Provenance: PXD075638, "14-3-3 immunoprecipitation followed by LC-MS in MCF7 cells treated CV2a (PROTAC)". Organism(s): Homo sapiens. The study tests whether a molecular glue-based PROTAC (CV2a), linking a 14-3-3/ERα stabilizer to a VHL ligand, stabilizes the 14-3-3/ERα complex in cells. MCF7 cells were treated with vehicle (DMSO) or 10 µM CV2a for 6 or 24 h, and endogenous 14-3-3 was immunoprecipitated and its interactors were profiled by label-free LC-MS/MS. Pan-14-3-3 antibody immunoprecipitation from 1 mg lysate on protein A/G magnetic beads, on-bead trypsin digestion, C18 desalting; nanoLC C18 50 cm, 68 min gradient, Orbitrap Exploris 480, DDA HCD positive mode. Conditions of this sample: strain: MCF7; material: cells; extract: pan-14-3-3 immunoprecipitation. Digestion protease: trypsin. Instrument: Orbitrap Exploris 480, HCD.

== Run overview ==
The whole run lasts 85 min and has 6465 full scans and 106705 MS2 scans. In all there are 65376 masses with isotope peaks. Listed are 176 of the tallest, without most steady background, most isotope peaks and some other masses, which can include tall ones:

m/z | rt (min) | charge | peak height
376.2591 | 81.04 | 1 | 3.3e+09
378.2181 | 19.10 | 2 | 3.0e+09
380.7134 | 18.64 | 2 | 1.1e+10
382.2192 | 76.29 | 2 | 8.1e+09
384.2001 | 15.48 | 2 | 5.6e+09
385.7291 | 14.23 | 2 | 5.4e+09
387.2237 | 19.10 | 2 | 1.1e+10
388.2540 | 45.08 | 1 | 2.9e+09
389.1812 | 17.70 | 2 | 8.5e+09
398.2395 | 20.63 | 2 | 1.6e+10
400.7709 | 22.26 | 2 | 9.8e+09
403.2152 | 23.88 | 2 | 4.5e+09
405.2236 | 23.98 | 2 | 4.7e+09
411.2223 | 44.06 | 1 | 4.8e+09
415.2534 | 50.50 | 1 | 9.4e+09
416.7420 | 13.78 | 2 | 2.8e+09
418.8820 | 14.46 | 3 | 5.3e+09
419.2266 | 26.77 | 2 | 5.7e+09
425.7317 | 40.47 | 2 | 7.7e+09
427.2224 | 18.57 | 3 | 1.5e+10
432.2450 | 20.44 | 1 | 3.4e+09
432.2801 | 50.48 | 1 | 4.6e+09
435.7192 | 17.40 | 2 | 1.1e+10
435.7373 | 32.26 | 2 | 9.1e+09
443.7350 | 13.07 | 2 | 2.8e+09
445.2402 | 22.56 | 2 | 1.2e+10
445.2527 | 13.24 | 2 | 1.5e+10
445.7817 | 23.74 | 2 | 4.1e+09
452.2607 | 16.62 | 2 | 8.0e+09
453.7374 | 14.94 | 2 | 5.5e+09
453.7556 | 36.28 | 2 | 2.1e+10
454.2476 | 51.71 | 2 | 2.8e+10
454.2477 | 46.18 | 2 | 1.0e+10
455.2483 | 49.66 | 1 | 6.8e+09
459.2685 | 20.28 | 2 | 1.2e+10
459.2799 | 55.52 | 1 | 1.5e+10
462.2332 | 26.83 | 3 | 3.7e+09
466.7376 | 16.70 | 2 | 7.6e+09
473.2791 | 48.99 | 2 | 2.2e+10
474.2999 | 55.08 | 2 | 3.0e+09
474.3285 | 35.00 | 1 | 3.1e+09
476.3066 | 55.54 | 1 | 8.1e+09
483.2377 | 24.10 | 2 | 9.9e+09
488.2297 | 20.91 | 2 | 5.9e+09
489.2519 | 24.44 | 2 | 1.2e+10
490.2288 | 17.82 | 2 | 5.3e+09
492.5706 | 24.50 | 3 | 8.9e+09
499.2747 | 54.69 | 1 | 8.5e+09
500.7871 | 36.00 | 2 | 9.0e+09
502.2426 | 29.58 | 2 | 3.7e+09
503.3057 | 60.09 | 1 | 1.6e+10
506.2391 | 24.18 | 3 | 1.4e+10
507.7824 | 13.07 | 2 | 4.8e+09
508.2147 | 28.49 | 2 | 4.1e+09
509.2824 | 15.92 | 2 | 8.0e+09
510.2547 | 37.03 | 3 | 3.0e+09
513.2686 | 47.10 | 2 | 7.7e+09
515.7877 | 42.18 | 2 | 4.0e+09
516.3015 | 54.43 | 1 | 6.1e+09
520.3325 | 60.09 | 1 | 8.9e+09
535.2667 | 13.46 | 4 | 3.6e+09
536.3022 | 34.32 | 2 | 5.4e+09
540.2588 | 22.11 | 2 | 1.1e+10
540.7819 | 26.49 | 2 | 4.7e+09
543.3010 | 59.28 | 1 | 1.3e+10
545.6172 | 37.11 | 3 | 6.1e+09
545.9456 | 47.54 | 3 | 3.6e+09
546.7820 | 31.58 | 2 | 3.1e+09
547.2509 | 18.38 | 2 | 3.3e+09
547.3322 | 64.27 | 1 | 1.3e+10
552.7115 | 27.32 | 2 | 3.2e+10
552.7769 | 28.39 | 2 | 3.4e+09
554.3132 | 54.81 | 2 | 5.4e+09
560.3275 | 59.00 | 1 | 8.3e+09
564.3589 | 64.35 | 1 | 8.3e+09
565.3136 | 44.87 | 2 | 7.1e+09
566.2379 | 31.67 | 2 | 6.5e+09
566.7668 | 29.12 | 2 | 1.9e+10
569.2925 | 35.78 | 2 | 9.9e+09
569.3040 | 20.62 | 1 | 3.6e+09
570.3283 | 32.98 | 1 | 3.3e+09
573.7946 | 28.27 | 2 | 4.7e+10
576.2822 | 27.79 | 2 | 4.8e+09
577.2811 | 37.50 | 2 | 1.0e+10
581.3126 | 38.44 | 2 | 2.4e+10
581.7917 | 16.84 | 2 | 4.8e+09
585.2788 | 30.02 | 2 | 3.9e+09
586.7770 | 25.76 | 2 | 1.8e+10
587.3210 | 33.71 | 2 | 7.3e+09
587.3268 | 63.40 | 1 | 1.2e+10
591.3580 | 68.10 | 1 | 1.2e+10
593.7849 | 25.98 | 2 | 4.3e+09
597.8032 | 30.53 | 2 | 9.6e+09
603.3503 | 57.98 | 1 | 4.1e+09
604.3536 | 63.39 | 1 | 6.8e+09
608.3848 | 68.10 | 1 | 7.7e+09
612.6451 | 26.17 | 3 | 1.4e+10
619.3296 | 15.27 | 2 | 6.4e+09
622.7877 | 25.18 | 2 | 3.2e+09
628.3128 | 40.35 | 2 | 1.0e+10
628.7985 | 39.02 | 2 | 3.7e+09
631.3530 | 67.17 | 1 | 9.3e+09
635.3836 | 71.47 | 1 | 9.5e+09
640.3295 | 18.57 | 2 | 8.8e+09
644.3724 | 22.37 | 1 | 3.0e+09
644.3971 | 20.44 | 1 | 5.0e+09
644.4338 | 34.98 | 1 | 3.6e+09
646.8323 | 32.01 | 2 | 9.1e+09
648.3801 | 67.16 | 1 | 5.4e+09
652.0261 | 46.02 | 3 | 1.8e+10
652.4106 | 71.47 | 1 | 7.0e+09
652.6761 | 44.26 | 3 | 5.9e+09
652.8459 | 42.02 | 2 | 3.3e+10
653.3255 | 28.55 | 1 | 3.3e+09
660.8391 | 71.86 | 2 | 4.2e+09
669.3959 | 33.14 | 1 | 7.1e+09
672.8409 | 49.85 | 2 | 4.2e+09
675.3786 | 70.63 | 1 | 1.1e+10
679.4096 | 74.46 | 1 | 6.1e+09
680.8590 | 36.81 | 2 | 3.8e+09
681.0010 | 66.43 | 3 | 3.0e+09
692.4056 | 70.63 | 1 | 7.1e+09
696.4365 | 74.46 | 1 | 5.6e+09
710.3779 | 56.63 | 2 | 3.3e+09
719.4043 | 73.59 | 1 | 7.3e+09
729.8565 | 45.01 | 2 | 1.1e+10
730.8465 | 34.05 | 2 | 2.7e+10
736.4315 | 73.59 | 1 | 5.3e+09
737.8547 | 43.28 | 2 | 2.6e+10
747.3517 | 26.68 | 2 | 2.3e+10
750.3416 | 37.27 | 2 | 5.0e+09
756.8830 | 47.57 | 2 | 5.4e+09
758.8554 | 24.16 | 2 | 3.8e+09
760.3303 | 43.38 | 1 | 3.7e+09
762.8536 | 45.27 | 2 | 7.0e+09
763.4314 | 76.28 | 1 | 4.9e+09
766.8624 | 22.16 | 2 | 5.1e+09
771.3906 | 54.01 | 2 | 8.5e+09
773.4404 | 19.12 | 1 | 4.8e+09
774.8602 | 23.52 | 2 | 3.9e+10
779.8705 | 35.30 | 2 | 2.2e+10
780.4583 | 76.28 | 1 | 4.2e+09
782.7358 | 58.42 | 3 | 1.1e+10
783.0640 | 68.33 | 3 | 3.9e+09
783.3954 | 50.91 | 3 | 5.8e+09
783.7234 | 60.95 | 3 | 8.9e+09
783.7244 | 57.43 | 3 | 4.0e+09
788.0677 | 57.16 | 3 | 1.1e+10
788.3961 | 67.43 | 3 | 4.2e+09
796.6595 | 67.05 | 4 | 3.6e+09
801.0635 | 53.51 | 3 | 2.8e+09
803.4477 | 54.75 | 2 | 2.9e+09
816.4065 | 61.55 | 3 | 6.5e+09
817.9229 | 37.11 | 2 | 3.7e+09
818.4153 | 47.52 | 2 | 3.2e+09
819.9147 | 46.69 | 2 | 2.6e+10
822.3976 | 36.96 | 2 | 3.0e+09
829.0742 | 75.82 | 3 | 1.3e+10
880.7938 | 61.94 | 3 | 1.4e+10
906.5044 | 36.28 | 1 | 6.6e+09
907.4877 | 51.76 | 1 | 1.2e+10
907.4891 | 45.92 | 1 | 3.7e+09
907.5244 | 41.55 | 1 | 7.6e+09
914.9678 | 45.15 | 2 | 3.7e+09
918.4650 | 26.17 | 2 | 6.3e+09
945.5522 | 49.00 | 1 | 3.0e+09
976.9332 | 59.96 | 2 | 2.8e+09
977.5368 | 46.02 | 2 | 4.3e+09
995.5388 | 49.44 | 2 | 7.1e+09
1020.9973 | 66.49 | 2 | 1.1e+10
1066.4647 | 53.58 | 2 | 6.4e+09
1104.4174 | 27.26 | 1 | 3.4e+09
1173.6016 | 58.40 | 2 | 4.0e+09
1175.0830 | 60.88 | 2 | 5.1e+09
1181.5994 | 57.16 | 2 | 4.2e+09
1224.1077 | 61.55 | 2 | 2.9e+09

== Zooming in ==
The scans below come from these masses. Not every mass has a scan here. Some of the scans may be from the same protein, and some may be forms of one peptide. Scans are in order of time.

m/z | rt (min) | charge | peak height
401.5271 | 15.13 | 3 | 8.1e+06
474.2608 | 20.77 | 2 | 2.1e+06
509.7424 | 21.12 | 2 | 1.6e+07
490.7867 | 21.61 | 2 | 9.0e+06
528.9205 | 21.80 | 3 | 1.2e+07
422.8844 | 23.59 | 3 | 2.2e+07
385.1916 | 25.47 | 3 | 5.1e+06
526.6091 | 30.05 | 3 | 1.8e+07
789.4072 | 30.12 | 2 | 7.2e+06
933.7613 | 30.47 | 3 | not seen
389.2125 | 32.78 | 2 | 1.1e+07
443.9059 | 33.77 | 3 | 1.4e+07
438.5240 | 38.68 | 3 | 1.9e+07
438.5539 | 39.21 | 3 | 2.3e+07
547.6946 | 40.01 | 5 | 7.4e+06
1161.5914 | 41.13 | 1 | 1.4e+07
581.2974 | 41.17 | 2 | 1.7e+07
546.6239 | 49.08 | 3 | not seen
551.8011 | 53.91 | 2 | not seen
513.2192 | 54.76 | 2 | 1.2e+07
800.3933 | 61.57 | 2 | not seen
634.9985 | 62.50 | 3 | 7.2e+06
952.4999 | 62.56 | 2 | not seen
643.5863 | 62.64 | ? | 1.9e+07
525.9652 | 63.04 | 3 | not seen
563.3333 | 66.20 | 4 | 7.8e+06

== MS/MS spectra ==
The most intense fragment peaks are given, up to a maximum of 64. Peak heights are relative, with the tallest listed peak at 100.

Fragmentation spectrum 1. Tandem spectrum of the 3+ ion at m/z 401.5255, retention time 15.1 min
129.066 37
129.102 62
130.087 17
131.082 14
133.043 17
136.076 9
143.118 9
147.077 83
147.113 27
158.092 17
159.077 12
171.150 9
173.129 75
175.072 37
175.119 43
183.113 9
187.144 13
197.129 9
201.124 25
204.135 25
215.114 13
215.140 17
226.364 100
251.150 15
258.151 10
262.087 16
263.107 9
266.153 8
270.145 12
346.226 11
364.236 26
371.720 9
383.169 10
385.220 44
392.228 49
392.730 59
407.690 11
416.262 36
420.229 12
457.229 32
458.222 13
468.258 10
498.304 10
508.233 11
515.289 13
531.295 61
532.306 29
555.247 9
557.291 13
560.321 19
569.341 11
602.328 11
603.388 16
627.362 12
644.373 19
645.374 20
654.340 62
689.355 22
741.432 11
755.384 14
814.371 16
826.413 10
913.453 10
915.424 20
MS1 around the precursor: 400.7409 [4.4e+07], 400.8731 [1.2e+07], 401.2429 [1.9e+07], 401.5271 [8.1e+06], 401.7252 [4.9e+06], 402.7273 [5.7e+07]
Fragment ions:
147.077	a2
129.102	y1-H2O
654.340	y5
175.072	b2
147.113	y1
915.424	y7
133.043	imm C(cam)
130.087	y1-NH3
814.371	y6
557.291	y4
270.145	b3-H2O
420.229	y3
407.690	y6++
508.233	int. PHC[+57.0215]L
383.169	b7-H2O++
Interpretation: SSLTC[+57.0215]PHC[+57.0215]LK
Probability correct: 0.99
From: Ubiquitin carboxyl-terminal hydrolase 43 (USP43, Q70EL4)
Likely co-fragmented peptide: RLDIAGR/2 at m/z 400.74, with y1 175.119, b3 385.220, y4 416.262, b4 498.304, b5 569.341, y6 644.373

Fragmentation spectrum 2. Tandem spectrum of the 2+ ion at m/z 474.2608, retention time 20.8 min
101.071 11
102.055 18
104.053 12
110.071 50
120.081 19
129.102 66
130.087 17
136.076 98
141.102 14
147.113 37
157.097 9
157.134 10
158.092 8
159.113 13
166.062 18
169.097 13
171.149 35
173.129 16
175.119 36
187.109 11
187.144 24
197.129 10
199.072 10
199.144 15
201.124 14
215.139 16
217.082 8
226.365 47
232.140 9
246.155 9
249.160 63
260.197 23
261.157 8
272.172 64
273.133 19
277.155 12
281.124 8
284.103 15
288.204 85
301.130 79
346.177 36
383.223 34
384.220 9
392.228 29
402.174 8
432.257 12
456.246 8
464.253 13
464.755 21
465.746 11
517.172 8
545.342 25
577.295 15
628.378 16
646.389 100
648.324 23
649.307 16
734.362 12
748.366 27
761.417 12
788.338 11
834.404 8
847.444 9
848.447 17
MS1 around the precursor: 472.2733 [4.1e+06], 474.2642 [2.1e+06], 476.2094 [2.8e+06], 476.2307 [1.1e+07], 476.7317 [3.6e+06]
Fragment ions:
646.389	y6
136.076	imm Y
301.130	b2
110.071	imm H
175.119	y1
383.223	y7-H2O++
392.228	y7++
545.342	y5
464.755	precursor-H2O++
273.133	a2
628.378	y6-H2O
432.257	y4
232.140	y2
158.092	y1-NH3
402.174	b3
Interpretation: YHTLSLGR via the M+1 peak
Probability correct: 0.99
From: Ubiquitin carboxyl-terminal hydrolase 43 (USP43, Q70EL4)

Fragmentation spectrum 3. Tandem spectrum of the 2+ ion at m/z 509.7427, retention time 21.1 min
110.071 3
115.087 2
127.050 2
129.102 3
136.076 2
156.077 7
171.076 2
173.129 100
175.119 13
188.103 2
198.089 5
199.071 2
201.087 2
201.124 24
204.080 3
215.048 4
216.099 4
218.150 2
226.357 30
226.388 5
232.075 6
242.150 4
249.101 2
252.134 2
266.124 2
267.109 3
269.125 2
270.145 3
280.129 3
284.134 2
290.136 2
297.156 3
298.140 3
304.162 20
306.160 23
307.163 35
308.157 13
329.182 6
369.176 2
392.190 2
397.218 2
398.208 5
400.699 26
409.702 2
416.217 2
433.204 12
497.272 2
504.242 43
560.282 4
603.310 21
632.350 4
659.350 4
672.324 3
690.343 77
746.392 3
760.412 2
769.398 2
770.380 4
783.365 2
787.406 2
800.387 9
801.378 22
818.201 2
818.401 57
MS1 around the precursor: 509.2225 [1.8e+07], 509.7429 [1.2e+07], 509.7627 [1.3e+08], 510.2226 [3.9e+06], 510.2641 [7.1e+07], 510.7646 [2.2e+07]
Fragment ions:
156.077	y1
232.075	b2
560.282	y4
770.380	y6-NH3
659.350	y5
267.109	y2-NH3
204.080	a2
110.071	imm H
787.406	y6
397.218	y3
136.076	imm Y
266.124	y2-H2O
284.134	y2
Interpretation: AC[+57.0215]QVYIQH
Probability correct: 0.90
From: Protein flightless-1 homolog (FLII, Q13045)

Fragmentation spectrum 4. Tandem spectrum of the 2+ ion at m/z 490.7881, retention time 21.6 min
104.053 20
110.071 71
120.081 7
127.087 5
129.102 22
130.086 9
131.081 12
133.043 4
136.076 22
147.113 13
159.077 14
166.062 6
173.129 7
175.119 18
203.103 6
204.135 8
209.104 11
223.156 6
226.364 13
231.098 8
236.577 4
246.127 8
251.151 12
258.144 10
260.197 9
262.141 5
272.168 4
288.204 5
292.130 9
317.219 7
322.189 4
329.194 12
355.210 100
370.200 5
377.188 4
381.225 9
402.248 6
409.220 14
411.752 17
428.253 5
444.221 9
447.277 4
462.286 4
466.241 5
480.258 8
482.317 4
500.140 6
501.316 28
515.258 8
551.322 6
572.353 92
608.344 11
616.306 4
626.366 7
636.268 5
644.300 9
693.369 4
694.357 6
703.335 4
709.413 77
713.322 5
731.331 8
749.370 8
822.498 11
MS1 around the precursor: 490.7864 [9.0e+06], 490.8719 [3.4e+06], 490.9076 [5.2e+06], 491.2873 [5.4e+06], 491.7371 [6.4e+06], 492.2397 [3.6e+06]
Fragment ions:
355.210	y6++
572.353	y5
709.413	y6
110.071	imm H
501.316	y4
175.119	y1
411.752	y7++
409.220	b4
159.077	b2
131.081	a2
251.151	int. IH
822.498	y7
209.104	int. HA
381.225	a4
480.258	b5
402.248	y3
223.156	int. IH-CO
288.204	y2
322.189	int. AIH
693.369	b7
Interpretation: SAIHAVNLR
Probability correct: 0.99
From: Protein flightless-1 homolog (FLII, Q13045)

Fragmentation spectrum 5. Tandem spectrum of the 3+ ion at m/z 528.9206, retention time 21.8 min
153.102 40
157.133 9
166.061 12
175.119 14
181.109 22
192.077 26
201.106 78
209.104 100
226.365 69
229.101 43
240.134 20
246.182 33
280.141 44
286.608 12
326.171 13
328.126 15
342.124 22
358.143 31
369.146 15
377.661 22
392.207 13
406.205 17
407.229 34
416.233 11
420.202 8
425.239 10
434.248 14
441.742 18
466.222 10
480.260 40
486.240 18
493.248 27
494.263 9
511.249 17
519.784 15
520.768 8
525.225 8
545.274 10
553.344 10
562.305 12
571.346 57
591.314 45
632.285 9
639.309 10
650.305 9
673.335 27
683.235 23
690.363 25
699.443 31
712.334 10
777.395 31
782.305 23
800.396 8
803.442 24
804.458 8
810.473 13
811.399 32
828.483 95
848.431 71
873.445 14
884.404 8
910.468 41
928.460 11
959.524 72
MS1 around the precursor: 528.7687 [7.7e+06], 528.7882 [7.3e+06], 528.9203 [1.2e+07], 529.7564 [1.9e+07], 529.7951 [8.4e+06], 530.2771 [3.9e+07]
Fragment ions:
246.182	y2
673.335	y6-NH3
690.363	y6
803.442	y7
782.305	b6
683.235	b5
342.124	b5++
434.248	y4
562.305	y5
416.233	y4-H2O
545.274	y5-NH3
Interpretation: C[+57.0215]PHC[+57.0215]QVLQQGMVK
Probability correct: 0.90
From: Ubiquitin carboxyl-terminal hydrolase 43 (USP43, Q70EL4)
Likely co-fragmented peptide: AHAWPSPYK/2 at m/z 528.77, with b2 209.104, b3 280.141, y3 407.229, b4 466.222, y4 494.263, y5 591.314, b6 650.305, y6 777.395, y7 848.431

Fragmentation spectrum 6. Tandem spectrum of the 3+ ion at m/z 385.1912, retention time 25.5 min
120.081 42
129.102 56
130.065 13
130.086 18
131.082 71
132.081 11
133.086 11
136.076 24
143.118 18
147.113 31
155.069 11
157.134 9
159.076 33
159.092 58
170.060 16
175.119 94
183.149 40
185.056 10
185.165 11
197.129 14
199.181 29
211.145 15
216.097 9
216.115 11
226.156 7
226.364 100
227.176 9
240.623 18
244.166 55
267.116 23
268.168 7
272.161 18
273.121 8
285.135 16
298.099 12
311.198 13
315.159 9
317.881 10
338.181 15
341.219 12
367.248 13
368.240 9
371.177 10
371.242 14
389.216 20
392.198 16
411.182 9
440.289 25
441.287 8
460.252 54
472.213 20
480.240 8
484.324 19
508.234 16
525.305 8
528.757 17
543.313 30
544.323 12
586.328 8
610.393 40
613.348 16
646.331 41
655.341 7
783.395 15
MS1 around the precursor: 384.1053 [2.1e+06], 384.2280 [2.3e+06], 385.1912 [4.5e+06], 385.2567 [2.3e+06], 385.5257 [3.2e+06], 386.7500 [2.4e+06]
Fragment ions:
175.119	y1
159.092	imm W
460.252	y4
646.331	y5
183.149	a2
389.216	y3
472.213	y7++
528.757	y8++
392.198	y6++
508.234	b4
783.395	y6
211.145	b2
371.177	b3
411.182	int. LC[+57.0215]H
315.159	y5-NH3++
480.240	a4
273.121	y2-NH3
Interpretation: PLC[+57.0215]HWAVDR
Probability correct: 0.99
From: Ubiquitin carboxyl-terminal hydrolase 43 (USP43, Q70EL4)

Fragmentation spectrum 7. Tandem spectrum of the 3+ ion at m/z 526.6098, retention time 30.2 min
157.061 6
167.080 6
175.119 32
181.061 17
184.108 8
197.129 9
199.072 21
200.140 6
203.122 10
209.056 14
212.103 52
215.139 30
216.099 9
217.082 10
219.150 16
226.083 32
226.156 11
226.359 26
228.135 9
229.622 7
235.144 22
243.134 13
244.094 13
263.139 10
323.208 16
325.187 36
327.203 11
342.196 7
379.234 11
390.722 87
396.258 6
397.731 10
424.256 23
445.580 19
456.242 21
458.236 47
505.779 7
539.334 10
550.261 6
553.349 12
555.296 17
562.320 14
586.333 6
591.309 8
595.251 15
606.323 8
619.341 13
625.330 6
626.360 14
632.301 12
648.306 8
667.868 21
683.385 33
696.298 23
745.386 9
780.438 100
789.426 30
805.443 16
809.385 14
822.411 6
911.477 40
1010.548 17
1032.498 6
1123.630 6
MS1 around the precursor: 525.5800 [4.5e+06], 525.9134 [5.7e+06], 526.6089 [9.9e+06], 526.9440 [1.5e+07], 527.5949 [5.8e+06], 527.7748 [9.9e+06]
Fragment ions:
780.438	y7
390.722	y7++
212.103	int. NP
458.236	y4
911.477	y8
325.187	int. PNL
683.385	y6
226.083	b2-H2O
175.119	y1
424.256	int. PNLV
456.242	y8++
667.868	y12++
445.580	y12+++
1010.548	y9
555.296	int. PNLVM
323.208	int. PPK
562.320	y10++
244.094	b2
619.341	y11++
327.203	int. NLV
226.156	int. PK
216.099	a2
228.135	int. NL
606.323	int. PPKPAD
184.108	int. NP-CO
505.779	y9++
229.622	y4++
342.196	y6++
586.333	y5
1123.630	y10
200.140	int. NL-CO
550.261	b5-H2O
Interpretation: ENPNLVMPPKPADR
Probability correct: 0.99
From: Protein flightless-1 homolog (FLII, Q13045)

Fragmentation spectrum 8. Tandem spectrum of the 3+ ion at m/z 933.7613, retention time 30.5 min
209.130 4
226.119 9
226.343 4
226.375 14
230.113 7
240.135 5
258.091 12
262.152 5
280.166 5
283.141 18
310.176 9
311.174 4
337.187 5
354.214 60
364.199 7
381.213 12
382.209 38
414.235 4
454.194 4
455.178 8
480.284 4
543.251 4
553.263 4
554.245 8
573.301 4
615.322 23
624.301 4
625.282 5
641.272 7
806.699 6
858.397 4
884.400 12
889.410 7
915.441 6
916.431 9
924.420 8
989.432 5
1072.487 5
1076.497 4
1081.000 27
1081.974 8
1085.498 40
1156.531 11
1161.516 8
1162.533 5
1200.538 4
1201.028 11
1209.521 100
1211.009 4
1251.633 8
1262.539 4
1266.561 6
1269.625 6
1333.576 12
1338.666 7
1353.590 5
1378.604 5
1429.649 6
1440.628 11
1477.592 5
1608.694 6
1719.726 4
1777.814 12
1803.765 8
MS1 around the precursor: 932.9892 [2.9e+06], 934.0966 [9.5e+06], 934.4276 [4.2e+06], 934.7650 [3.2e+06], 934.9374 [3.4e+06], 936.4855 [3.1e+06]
Fragment ions:
1209.521	y23++
354.214	a5
1085.498	y11
382.209	b5
1081.000	y21++
615.322	y6
283.141	b4
258.091	int. PC[+57.0215]
1777.814	y17
1156.531	y12
1201.028	y23-NH3++
226.119	b3
1161.516	b24-NH3++
1251.633	y13-H2O
889.410	y17++
641.272	int. PC[+57.0215]PSAQ
364.199	b5-H2O
1429.649	y14
1269.625	y13
1353.590	b14-NH3
1072.487	y21-NH3++
1200.538	y23-H2O++
543.251	y11++
Interpretation: GPAGVPC[+57.0215]PSAQPNHC[+57.0215]LAPGNSDGPNTAR
Probability correct: 0.90
From: Ubiquitin carboxyl-terminal hydrolase 43 (USP43, Q70EL4)

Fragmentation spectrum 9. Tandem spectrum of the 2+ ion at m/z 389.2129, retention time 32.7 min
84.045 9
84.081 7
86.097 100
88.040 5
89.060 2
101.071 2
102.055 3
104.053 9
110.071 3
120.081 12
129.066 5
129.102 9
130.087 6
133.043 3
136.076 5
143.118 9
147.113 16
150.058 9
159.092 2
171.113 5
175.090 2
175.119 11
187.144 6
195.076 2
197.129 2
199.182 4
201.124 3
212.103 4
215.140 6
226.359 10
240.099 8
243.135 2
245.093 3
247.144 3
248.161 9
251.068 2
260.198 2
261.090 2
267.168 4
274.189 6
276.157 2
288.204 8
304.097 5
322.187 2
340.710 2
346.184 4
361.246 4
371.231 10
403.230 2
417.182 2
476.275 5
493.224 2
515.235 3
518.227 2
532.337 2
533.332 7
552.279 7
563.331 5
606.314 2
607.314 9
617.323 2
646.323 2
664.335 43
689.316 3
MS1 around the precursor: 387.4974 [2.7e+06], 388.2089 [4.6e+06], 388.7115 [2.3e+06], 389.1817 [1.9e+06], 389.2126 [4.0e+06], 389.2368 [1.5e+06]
Fragment ions:
86.097	imm L/I
664.335	y6
147.113	y1
607.314	y5
143.118	a2
248.161	y2
129.102	y1-H2O
104.053	imm M
84.081	imm K-NH3
187.144	int. LT-CO
215.140	int. LT
130.087	y1-NH3
171.113	b2
88.040	imm D
304.097	int. GMD
476.275	y4
361.246	y3
417.182	b4
197.129	int. LT-H2O
646.323	y6-H2O
Interpretation: LGMDLTK
Probability correct: 0.99
From: Oxysterol-binding protein-related protein 9 (OSBPL9, Q96SU4) (or a close relative)

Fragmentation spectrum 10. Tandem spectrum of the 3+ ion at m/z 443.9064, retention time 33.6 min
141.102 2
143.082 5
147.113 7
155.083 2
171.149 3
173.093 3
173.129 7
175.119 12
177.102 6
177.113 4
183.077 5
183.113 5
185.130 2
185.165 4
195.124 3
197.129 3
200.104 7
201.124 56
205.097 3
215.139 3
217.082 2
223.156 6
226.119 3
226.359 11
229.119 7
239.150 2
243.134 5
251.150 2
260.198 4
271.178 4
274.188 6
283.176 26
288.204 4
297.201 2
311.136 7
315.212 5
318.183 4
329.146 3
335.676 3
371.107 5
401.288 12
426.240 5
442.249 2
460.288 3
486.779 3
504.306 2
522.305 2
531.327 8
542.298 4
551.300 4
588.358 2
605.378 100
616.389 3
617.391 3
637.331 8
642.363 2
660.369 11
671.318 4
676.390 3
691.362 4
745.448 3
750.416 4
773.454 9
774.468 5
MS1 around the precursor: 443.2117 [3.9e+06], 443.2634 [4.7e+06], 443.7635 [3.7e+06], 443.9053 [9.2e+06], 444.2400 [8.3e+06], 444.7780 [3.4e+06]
Fragment ions:
201.124	a2
660.369	y5
773.454	y6
531.327	y4
147.113	y1
311.136	int. EAQ-H2O
229.119	b2
542.298	y9-H2O++
551.300	y9++
329.146	int. EAQ
486.779	y8++
642.363	y5-H2O
Interpretation: EVEAQLEEVRK
Probability correct: 0.99
From: Protein FAM184B (FAM184B, Q9ULE4)

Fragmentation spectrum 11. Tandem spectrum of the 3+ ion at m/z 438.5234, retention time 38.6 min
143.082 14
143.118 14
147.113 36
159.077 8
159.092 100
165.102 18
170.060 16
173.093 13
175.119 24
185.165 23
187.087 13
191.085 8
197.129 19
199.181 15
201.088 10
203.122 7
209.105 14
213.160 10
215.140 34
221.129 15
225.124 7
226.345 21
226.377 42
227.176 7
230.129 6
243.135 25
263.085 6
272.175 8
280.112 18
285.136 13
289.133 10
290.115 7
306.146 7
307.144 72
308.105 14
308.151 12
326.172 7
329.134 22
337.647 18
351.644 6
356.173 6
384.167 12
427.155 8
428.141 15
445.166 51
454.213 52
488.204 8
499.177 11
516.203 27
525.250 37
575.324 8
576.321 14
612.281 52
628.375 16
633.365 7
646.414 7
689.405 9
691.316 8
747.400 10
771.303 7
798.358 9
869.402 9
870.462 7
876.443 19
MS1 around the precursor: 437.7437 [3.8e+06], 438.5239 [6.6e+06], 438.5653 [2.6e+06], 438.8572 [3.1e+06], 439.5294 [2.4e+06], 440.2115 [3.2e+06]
Fragment ions:
159.092	imm W
307.144	y2
454.213	y3
612.281	y5
445.166	b3
525.250	y4
147.113	y1
516.203	b4
280.112	a2
308.105	b2
209.105	int. HA
285.136	int. FH
289.133	y2-H2O
798.358	y6
869.402	y7
159.077	int. SA
427.155	b3-H2O
306.146	int. SAF
771.303	b6-H2O
290.115	y2-NH3
356.173	int. FHA
351.644	b5++
Interpretation: C[+57.0215]FHAWSAFC[+57.0215]K
Probability correct: 0.99
From: Protein flightless-1 homolog (FLII, Q13045)

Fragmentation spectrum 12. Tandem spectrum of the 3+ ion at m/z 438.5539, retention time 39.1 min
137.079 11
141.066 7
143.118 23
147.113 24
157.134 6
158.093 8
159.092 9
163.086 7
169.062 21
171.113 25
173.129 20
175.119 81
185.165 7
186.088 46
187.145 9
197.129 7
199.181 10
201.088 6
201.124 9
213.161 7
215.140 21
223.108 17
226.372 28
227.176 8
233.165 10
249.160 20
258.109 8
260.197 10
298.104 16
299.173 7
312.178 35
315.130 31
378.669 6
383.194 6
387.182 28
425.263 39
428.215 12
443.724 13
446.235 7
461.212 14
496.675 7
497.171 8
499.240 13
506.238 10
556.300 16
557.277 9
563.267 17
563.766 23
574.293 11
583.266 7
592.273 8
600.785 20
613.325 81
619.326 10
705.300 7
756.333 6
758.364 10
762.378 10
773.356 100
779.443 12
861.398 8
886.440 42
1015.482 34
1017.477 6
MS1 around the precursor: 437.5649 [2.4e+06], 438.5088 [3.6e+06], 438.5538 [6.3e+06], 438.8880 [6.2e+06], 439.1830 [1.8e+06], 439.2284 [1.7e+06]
Fragment ions:
773.356	y6
613.325	y5
175.119	y1
186.088	int. GQ
886.440	y7
425.263	y3
312.178	y2
1015.482	y8
315.130	int. GQE
387.182	y6++
171.113	b2
563.766	y9-NH3++
143.118	a2
600.785	y10++
563.267	y9-H2O++
556.300	y4
443.724	y7++
499.240	y8-H2O++
428.215	b4
158.093	y1-NH3
592.273	y10-NH3++
258.109	int. QE
299.173	b3
378.669	y6-NH3++
756.333	y6-NH3
Interpretation: LGQELC[+57.0215]GMLHR
Probability correct: 0.99
From: Protein flightless-1 homolog (FLII, Q13045)

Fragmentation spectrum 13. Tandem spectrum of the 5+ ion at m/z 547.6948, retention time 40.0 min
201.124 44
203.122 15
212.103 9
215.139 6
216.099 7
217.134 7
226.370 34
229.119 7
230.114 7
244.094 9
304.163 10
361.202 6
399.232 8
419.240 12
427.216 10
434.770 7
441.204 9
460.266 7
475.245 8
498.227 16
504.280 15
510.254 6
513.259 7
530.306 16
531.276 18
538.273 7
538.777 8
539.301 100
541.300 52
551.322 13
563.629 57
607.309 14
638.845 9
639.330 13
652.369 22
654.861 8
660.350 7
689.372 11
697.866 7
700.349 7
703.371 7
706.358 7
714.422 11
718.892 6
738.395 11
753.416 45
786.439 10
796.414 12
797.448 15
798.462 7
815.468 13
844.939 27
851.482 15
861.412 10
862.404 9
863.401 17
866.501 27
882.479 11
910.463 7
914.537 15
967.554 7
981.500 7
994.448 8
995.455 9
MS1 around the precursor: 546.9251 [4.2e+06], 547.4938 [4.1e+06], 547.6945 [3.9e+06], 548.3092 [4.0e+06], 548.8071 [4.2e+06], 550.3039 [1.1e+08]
Fragment ions:
563.629	y15+++
844.939	y15++
531.276	y14+++
504.280	b4
914.537	b8
797.448	b7-H2O
607.309	y16+++
815.468	b7
796.414	y14++
882.479	y8
714.422	b6
638.845	y11++
399.232	b7-H2O++
910.463	y16++
703.371	y12++
Interpretation: KFDLPLTVMPSVEHEKPARPEGQK via the M+1 peak
Probability correct: 0.90
From: Ubiquitin carboxyl-terminal hydrolase 43 (USP43, Q70EL4)

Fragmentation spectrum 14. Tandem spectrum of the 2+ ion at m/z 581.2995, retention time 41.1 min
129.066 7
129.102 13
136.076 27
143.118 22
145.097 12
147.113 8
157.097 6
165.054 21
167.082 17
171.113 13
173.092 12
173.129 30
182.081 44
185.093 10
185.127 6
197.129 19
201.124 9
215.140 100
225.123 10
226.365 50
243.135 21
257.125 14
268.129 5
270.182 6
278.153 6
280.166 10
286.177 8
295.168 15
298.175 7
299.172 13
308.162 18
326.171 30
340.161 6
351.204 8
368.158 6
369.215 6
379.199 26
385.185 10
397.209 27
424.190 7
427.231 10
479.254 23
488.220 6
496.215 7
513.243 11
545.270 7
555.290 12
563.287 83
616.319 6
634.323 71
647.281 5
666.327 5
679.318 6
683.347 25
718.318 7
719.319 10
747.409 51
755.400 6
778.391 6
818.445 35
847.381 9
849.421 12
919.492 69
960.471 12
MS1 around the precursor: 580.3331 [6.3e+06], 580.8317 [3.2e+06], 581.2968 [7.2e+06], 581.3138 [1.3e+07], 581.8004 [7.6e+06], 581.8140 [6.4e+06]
Fragment ions:
182.081	y1
136.076	imm Y
683.347	b7
479.254	y4
143.118	a2
295.168	y2
299.172	b3
171.113	b2
555.290	b6
849.421	b9-H2O
427.231	b5
666.327	b7-NH3
Interpretation: AVQGAQQPSLY
Probability correct: 0.99
From: Protein flightless-1 homolog (FLII, Q13045)

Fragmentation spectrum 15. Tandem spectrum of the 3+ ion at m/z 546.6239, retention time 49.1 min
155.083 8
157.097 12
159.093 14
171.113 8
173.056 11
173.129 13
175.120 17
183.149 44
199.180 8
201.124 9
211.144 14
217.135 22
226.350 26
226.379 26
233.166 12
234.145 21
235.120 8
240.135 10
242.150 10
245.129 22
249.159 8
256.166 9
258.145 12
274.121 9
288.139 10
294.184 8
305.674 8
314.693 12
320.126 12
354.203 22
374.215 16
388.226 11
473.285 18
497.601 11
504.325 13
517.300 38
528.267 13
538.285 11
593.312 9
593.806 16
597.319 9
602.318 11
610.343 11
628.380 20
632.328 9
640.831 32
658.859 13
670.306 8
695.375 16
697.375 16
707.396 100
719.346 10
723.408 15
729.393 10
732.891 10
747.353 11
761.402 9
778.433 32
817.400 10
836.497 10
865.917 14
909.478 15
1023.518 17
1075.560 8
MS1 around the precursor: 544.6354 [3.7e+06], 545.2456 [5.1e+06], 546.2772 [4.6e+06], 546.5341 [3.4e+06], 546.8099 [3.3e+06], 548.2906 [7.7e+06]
Fragment ions:
707.396	y6
778.433	y7
640.831	y12++
217.135	a2
354.203	y6++
245.129	b2
473.285	y4
1023.518	y9
175.120	y1
374.215	y3
697.375	y13++
909.478	y8
258.145	int. LSG
497.601	y14+++
610.343	y5
240.135	int. LSG-H2O
729.393	b7
597.319	y11++
593.312	y5-NH3
761.402	y7-NH3
305.674	y5++
Interpretation: FPLSGLNMAPHVAQR
Probability correct: 0.99
From: Ubiquitin carboxyl-terminal hydrolase 43 (USP43, Q70EL4)

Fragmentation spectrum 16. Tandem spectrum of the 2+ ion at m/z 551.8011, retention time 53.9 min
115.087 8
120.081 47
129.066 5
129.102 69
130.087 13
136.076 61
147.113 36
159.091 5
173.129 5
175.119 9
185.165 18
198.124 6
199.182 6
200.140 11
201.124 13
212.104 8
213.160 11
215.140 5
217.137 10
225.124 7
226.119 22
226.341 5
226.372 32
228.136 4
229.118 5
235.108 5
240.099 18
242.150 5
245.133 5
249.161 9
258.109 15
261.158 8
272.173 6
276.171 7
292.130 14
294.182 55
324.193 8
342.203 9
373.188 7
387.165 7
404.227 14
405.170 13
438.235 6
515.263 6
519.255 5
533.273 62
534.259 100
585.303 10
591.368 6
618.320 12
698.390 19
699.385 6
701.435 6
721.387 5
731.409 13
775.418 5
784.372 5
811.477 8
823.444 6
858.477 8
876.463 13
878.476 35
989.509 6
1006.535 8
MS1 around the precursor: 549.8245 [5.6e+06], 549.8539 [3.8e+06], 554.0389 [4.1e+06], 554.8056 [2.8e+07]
Fragment ions:
129.102	y1-H2O
136.076	imm Y
120.081	imm F
147.113	y1
698.390	y5
292.130	b3
130.087	y1-NH3
585.303	y4
811.477	y6
438.235	y3
129.066	b2
Interpretation: GAYILFYQK
Probability correct: 0.99
From: Ubiquitin carboxyl-terminal hydrolase 43 (USP43, Q70EL4)

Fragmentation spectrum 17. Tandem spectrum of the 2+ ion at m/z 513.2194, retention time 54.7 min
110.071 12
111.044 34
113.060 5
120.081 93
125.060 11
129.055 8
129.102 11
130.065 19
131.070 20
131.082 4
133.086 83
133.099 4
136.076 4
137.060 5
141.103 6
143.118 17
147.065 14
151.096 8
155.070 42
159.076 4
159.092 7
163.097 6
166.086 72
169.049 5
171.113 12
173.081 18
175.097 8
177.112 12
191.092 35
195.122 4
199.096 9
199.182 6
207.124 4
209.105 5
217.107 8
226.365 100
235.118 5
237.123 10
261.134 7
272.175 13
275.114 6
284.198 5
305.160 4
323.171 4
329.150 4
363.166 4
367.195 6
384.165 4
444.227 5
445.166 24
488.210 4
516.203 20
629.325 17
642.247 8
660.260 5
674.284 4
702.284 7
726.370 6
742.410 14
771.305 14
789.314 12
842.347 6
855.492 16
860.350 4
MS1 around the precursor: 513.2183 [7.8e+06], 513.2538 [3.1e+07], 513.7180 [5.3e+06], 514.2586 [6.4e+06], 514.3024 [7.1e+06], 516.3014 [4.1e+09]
Compared with scan 11, the neutral mass is about 288.12 Da lighter. The peaks in common include scan 11's b3 and b4. Shifted by that mass: scan 11's y3 to 166.086 (y1 here), y4 to 237.123 (y2 here).
Fragment ions:
120.081	imm F
166.086	y1
445.166	b3
516.203	b4
771.305	b6-H2O
789.314	b6
110.071	imm H
237.123	y2
159.092	imm W
702.284	b5
842.347	b7-H2O
674.284	a5
488.210	a4
860.350	b7
Interpretation: C[+57.0215]FHAWSAF
Probability correct: 0.98
From: Protein flightless-1 homolog (FLII, Q13045)

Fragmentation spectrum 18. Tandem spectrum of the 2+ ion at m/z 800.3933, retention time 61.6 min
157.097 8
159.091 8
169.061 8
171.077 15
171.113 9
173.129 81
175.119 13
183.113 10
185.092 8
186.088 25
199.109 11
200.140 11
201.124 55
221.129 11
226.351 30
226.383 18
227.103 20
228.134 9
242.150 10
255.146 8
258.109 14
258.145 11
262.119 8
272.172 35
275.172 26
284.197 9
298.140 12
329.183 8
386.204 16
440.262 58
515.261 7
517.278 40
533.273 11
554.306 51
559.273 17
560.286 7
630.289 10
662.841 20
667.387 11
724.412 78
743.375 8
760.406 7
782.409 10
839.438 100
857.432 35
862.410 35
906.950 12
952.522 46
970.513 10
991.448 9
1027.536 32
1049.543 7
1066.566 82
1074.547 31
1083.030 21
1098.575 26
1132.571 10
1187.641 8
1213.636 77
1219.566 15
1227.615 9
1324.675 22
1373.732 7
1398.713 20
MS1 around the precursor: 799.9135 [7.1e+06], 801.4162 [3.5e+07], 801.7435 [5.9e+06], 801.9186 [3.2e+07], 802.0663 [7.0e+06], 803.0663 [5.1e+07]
Fragment ions:
517.278	y4
857.432	y7
1027.536	y9
1098.575	y10
1324.675	y12
662.841	y12++
171.077	b2-H2O
258.109	b3-H2O
782.409	y6-H2O
970.513	y8
1227.615	y11
159.091	imm W
Interpretation: STSPEAGLGPWPSWK
Probability correct: 0.99
From: Ubiquitin carboxyl-terminal hydrolase 43 (USP43, Q70EL4)

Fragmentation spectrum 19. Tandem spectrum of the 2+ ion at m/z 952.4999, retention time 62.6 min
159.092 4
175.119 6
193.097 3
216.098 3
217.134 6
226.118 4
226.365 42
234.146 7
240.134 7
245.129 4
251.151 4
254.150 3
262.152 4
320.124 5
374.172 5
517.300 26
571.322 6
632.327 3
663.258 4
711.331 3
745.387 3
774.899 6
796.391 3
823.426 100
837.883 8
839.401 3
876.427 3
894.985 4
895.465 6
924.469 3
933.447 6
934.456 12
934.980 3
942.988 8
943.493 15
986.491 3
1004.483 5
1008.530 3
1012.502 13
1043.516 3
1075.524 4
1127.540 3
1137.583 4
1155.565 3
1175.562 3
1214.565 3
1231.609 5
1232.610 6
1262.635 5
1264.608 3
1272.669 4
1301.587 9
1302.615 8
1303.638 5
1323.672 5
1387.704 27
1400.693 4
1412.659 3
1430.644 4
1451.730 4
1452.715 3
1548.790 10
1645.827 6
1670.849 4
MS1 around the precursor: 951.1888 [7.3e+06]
Fragment ions:
823.426	y15++
943.493	precursor-NH3++
1548.790	y14
942.988	precursor-H2O++
240.134	b2-H2O
1645.827	y15
895.465	b9
175.119	y1
774.899	y14++
374.172	y3-NH3
1323.672	y11
245.129	y2-NH3
1137.583	y9
1451.730	y13
262.152	y2
226.118	int. PGA
796.391	y6
1008.530	b10
216.098	int. GAS
Interpretation: EKPPGASVELVEYLESR via the M+1 peak
Probability correct: 0.99
From: Ubiquitin carboxyl-terminal hydrolase 43 (USP43, Q70EL4)

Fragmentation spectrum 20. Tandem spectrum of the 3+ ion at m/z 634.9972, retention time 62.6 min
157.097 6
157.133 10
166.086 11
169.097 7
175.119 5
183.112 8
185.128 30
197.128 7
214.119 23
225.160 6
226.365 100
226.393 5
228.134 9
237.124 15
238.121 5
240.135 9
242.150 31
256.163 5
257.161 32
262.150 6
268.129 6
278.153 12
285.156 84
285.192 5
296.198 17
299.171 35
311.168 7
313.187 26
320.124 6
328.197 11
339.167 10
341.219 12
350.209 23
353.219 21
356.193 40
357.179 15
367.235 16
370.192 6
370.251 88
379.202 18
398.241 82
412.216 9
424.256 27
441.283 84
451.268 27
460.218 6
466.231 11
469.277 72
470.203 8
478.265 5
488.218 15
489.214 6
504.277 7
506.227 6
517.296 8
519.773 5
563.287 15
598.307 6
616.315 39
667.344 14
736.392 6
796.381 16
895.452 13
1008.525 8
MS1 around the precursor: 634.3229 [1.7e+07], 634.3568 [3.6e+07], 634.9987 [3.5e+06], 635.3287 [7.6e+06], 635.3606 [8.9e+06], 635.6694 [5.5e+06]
Fragment ions:
796.381	y6
563.287	b6-NH3
667.344	b7
895.452	b9
240.135	b2-H2O
1008.525	b10
169.097	b3-H2O++
504.277	y4
262.150	y2
175.119	y1
Interpretation: EKPPGASVELVEYLESR
Probability correct: 0.90
From: Ubiquitin carboxyl-terminal hydrolase 43 (USP43, Q70EL4)

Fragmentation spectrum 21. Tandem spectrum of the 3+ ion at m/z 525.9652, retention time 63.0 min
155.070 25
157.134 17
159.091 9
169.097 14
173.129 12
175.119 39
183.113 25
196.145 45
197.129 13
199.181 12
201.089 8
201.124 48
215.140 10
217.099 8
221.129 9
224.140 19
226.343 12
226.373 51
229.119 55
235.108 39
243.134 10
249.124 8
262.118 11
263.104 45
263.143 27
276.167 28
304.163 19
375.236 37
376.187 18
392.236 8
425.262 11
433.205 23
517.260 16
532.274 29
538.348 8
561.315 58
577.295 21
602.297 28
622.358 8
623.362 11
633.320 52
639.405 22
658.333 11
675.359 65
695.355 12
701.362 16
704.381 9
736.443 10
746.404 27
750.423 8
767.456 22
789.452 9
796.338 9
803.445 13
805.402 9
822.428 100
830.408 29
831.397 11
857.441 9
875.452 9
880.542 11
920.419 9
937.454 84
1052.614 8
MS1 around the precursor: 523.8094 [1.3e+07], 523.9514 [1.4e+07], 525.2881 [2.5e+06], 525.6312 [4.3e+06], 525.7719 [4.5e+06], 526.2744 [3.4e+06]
Fragment ions:
175.119	y1
767.456	y6
639.405	y5
304.163	b3-H2O
376.187	b4-NH3
197.129	a2
425.262	y3
880.542	y7
538.348	y4
1052.614	y9
750.423	y6-NH3
622.358	y5-NH3
Interpretation: [-17.0265]-QLPAMTALQTLHLR
Probability correct: 0.90
From: Protein flightless-1 homolog (FLII, Q13045)
Likely co-fragmented peptide: LDFNWVTR/2 at m/z 525.77, with b2 229.119, y2 276.167, y3 375.236, y4 561.315, y5 675.359, y6 822.428, y7 937.454

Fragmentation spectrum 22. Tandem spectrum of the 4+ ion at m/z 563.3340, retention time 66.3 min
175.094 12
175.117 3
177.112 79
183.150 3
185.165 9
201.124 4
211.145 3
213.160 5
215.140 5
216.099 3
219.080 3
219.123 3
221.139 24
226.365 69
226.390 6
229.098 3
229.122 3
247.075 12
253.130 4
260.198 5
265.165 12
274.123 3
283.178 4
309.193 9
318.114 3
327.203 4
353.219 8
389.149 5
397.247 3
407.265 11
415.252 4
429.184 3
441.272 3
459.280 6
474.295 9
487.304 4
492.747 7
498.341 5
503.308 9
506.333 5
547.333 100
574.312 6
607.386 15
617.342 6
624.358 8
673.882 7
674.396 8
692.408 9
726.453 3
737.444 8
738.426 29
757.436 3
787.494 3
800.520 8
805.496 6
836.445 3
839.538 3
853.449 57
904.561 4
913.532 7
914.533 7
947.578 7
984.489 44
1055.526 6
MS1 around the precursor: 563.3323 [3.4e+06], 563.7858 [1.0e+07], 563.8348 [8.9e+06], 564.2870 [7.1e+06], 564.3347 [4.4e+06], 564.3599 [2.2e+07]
Fragment ions:
474.295	y8++
185.165	a2
692.408	b6
624.358	y5
674.396	b6-H2O
737.444	y6
947.578	y8
673.882	y12++
617.342	y11++
805.496	b7
213.160	b2
487.304	y4
904.561	b8
757.436	b14++
175.117	y1
787.494	b7-H2O
Interpretation: LVHLQTLVLN[+0.9840]GNPLLHAQLR
Probability correct: 0.70
Other contenders: LVHLQTLVLNGN[+0.9840]PLLHAQLR - 0.15
Localization is not certain.
From: Protein flightless-1 homolog (FLII, Q13045)

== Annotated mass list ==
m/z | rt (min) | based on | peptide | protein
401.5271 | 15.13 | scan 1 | SSLTC[+57.0215]PHC[+57.0215]LK | USP43
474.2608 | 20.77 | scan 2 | YHTLSLGR via the M+1 peak | USP43
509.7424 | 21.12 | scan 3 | AC[+57.0215]QVYIQH | FLII
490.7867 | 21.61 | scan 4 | SAIHAVNLR | FLII
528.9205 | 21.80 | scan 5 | C[+57.0215]PHC[+57.0215]QVLQQGMVK | USP43
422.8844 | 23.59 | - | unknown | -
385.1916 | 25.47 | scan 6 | PLC[+57.0215]HWAVDR | USP43
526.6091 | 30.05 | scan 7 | ENPNLVMPPKPADR | FLII
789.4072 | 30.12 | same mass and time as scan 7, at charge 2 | ENPNLVMPPKPADR | FLII
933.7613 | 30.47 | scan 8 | GPAGVPC[+57.0215]PSAQPNHC[+57.0215]LAPGNSDGPNTAR | USP43
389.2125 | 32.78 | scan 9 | LGMDLTK | OSBPL9 (or a close relative)
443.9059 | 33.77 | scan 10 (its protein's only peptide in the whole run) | EVEAQLEEVRK | FAM184B (rests on one peptide)
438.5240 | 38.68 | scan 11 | C[+57.0215]FHAWSAFC[+57.0215]K | FLII
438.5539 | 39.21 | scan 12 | LGQELC[+57.0215]GMLHR | FLII
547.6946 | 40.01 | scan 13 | KFDLPLTVMPSVEHEKPARPEGQK via the M+1 peak | USP43
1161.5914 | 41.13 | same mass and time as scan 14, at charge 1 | AVQGAQQPSLY | FLII
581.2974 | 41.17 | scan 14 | AVQGAQQPSLY | FLII
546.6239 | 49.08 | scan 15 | FPLSGLNMAPHVAQR | USP43
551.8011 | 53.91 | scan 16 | GAYILFYQK | USP43
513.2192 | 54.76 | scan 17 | C[+57.0215]FHAWSAF | FLII
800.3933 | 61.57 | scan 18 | STSPEAGLGPWPSWK | USP43
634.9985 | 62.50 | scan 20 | EKPPGASVELVEYLESR | USP43
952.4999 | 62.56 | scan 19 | EKPPGASVELVEYLESR via the M+1 peak | USP43
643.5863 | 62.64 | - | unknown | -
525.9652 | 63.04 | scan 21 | [-17.0265]-QLPAMTALQTLHLR | FLII
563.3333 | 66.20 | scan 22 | LVHLQTLVLN[+0.9840]GNPLLHAQLR (site uncertain) | FLII

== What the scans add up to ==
- Scans 1, 2, 5, 6, 8, 13, 15, 16, 18, 19 and 20: 10 peptides of Ubiquitin carboxyl-terminal hydrolase 43 (USP43, Q70EL4). These scans cover residues 248-257, 478-486, 563-575, 608-637, 701-709, 823-839, 886-913, 928-951 and 1107-1114 of its 1123 residues.
- Scans 3, 4, 7, 11, 12, 14, 17, 21 and 22: 9 peptides of Protein flightless-1 homolog (FLII, Q13045). These scans cover residues 173-206, 372-385, 561-569, 803-813, 1047-1057, 1223-1230 and 1257-1266 of its 1269 residues.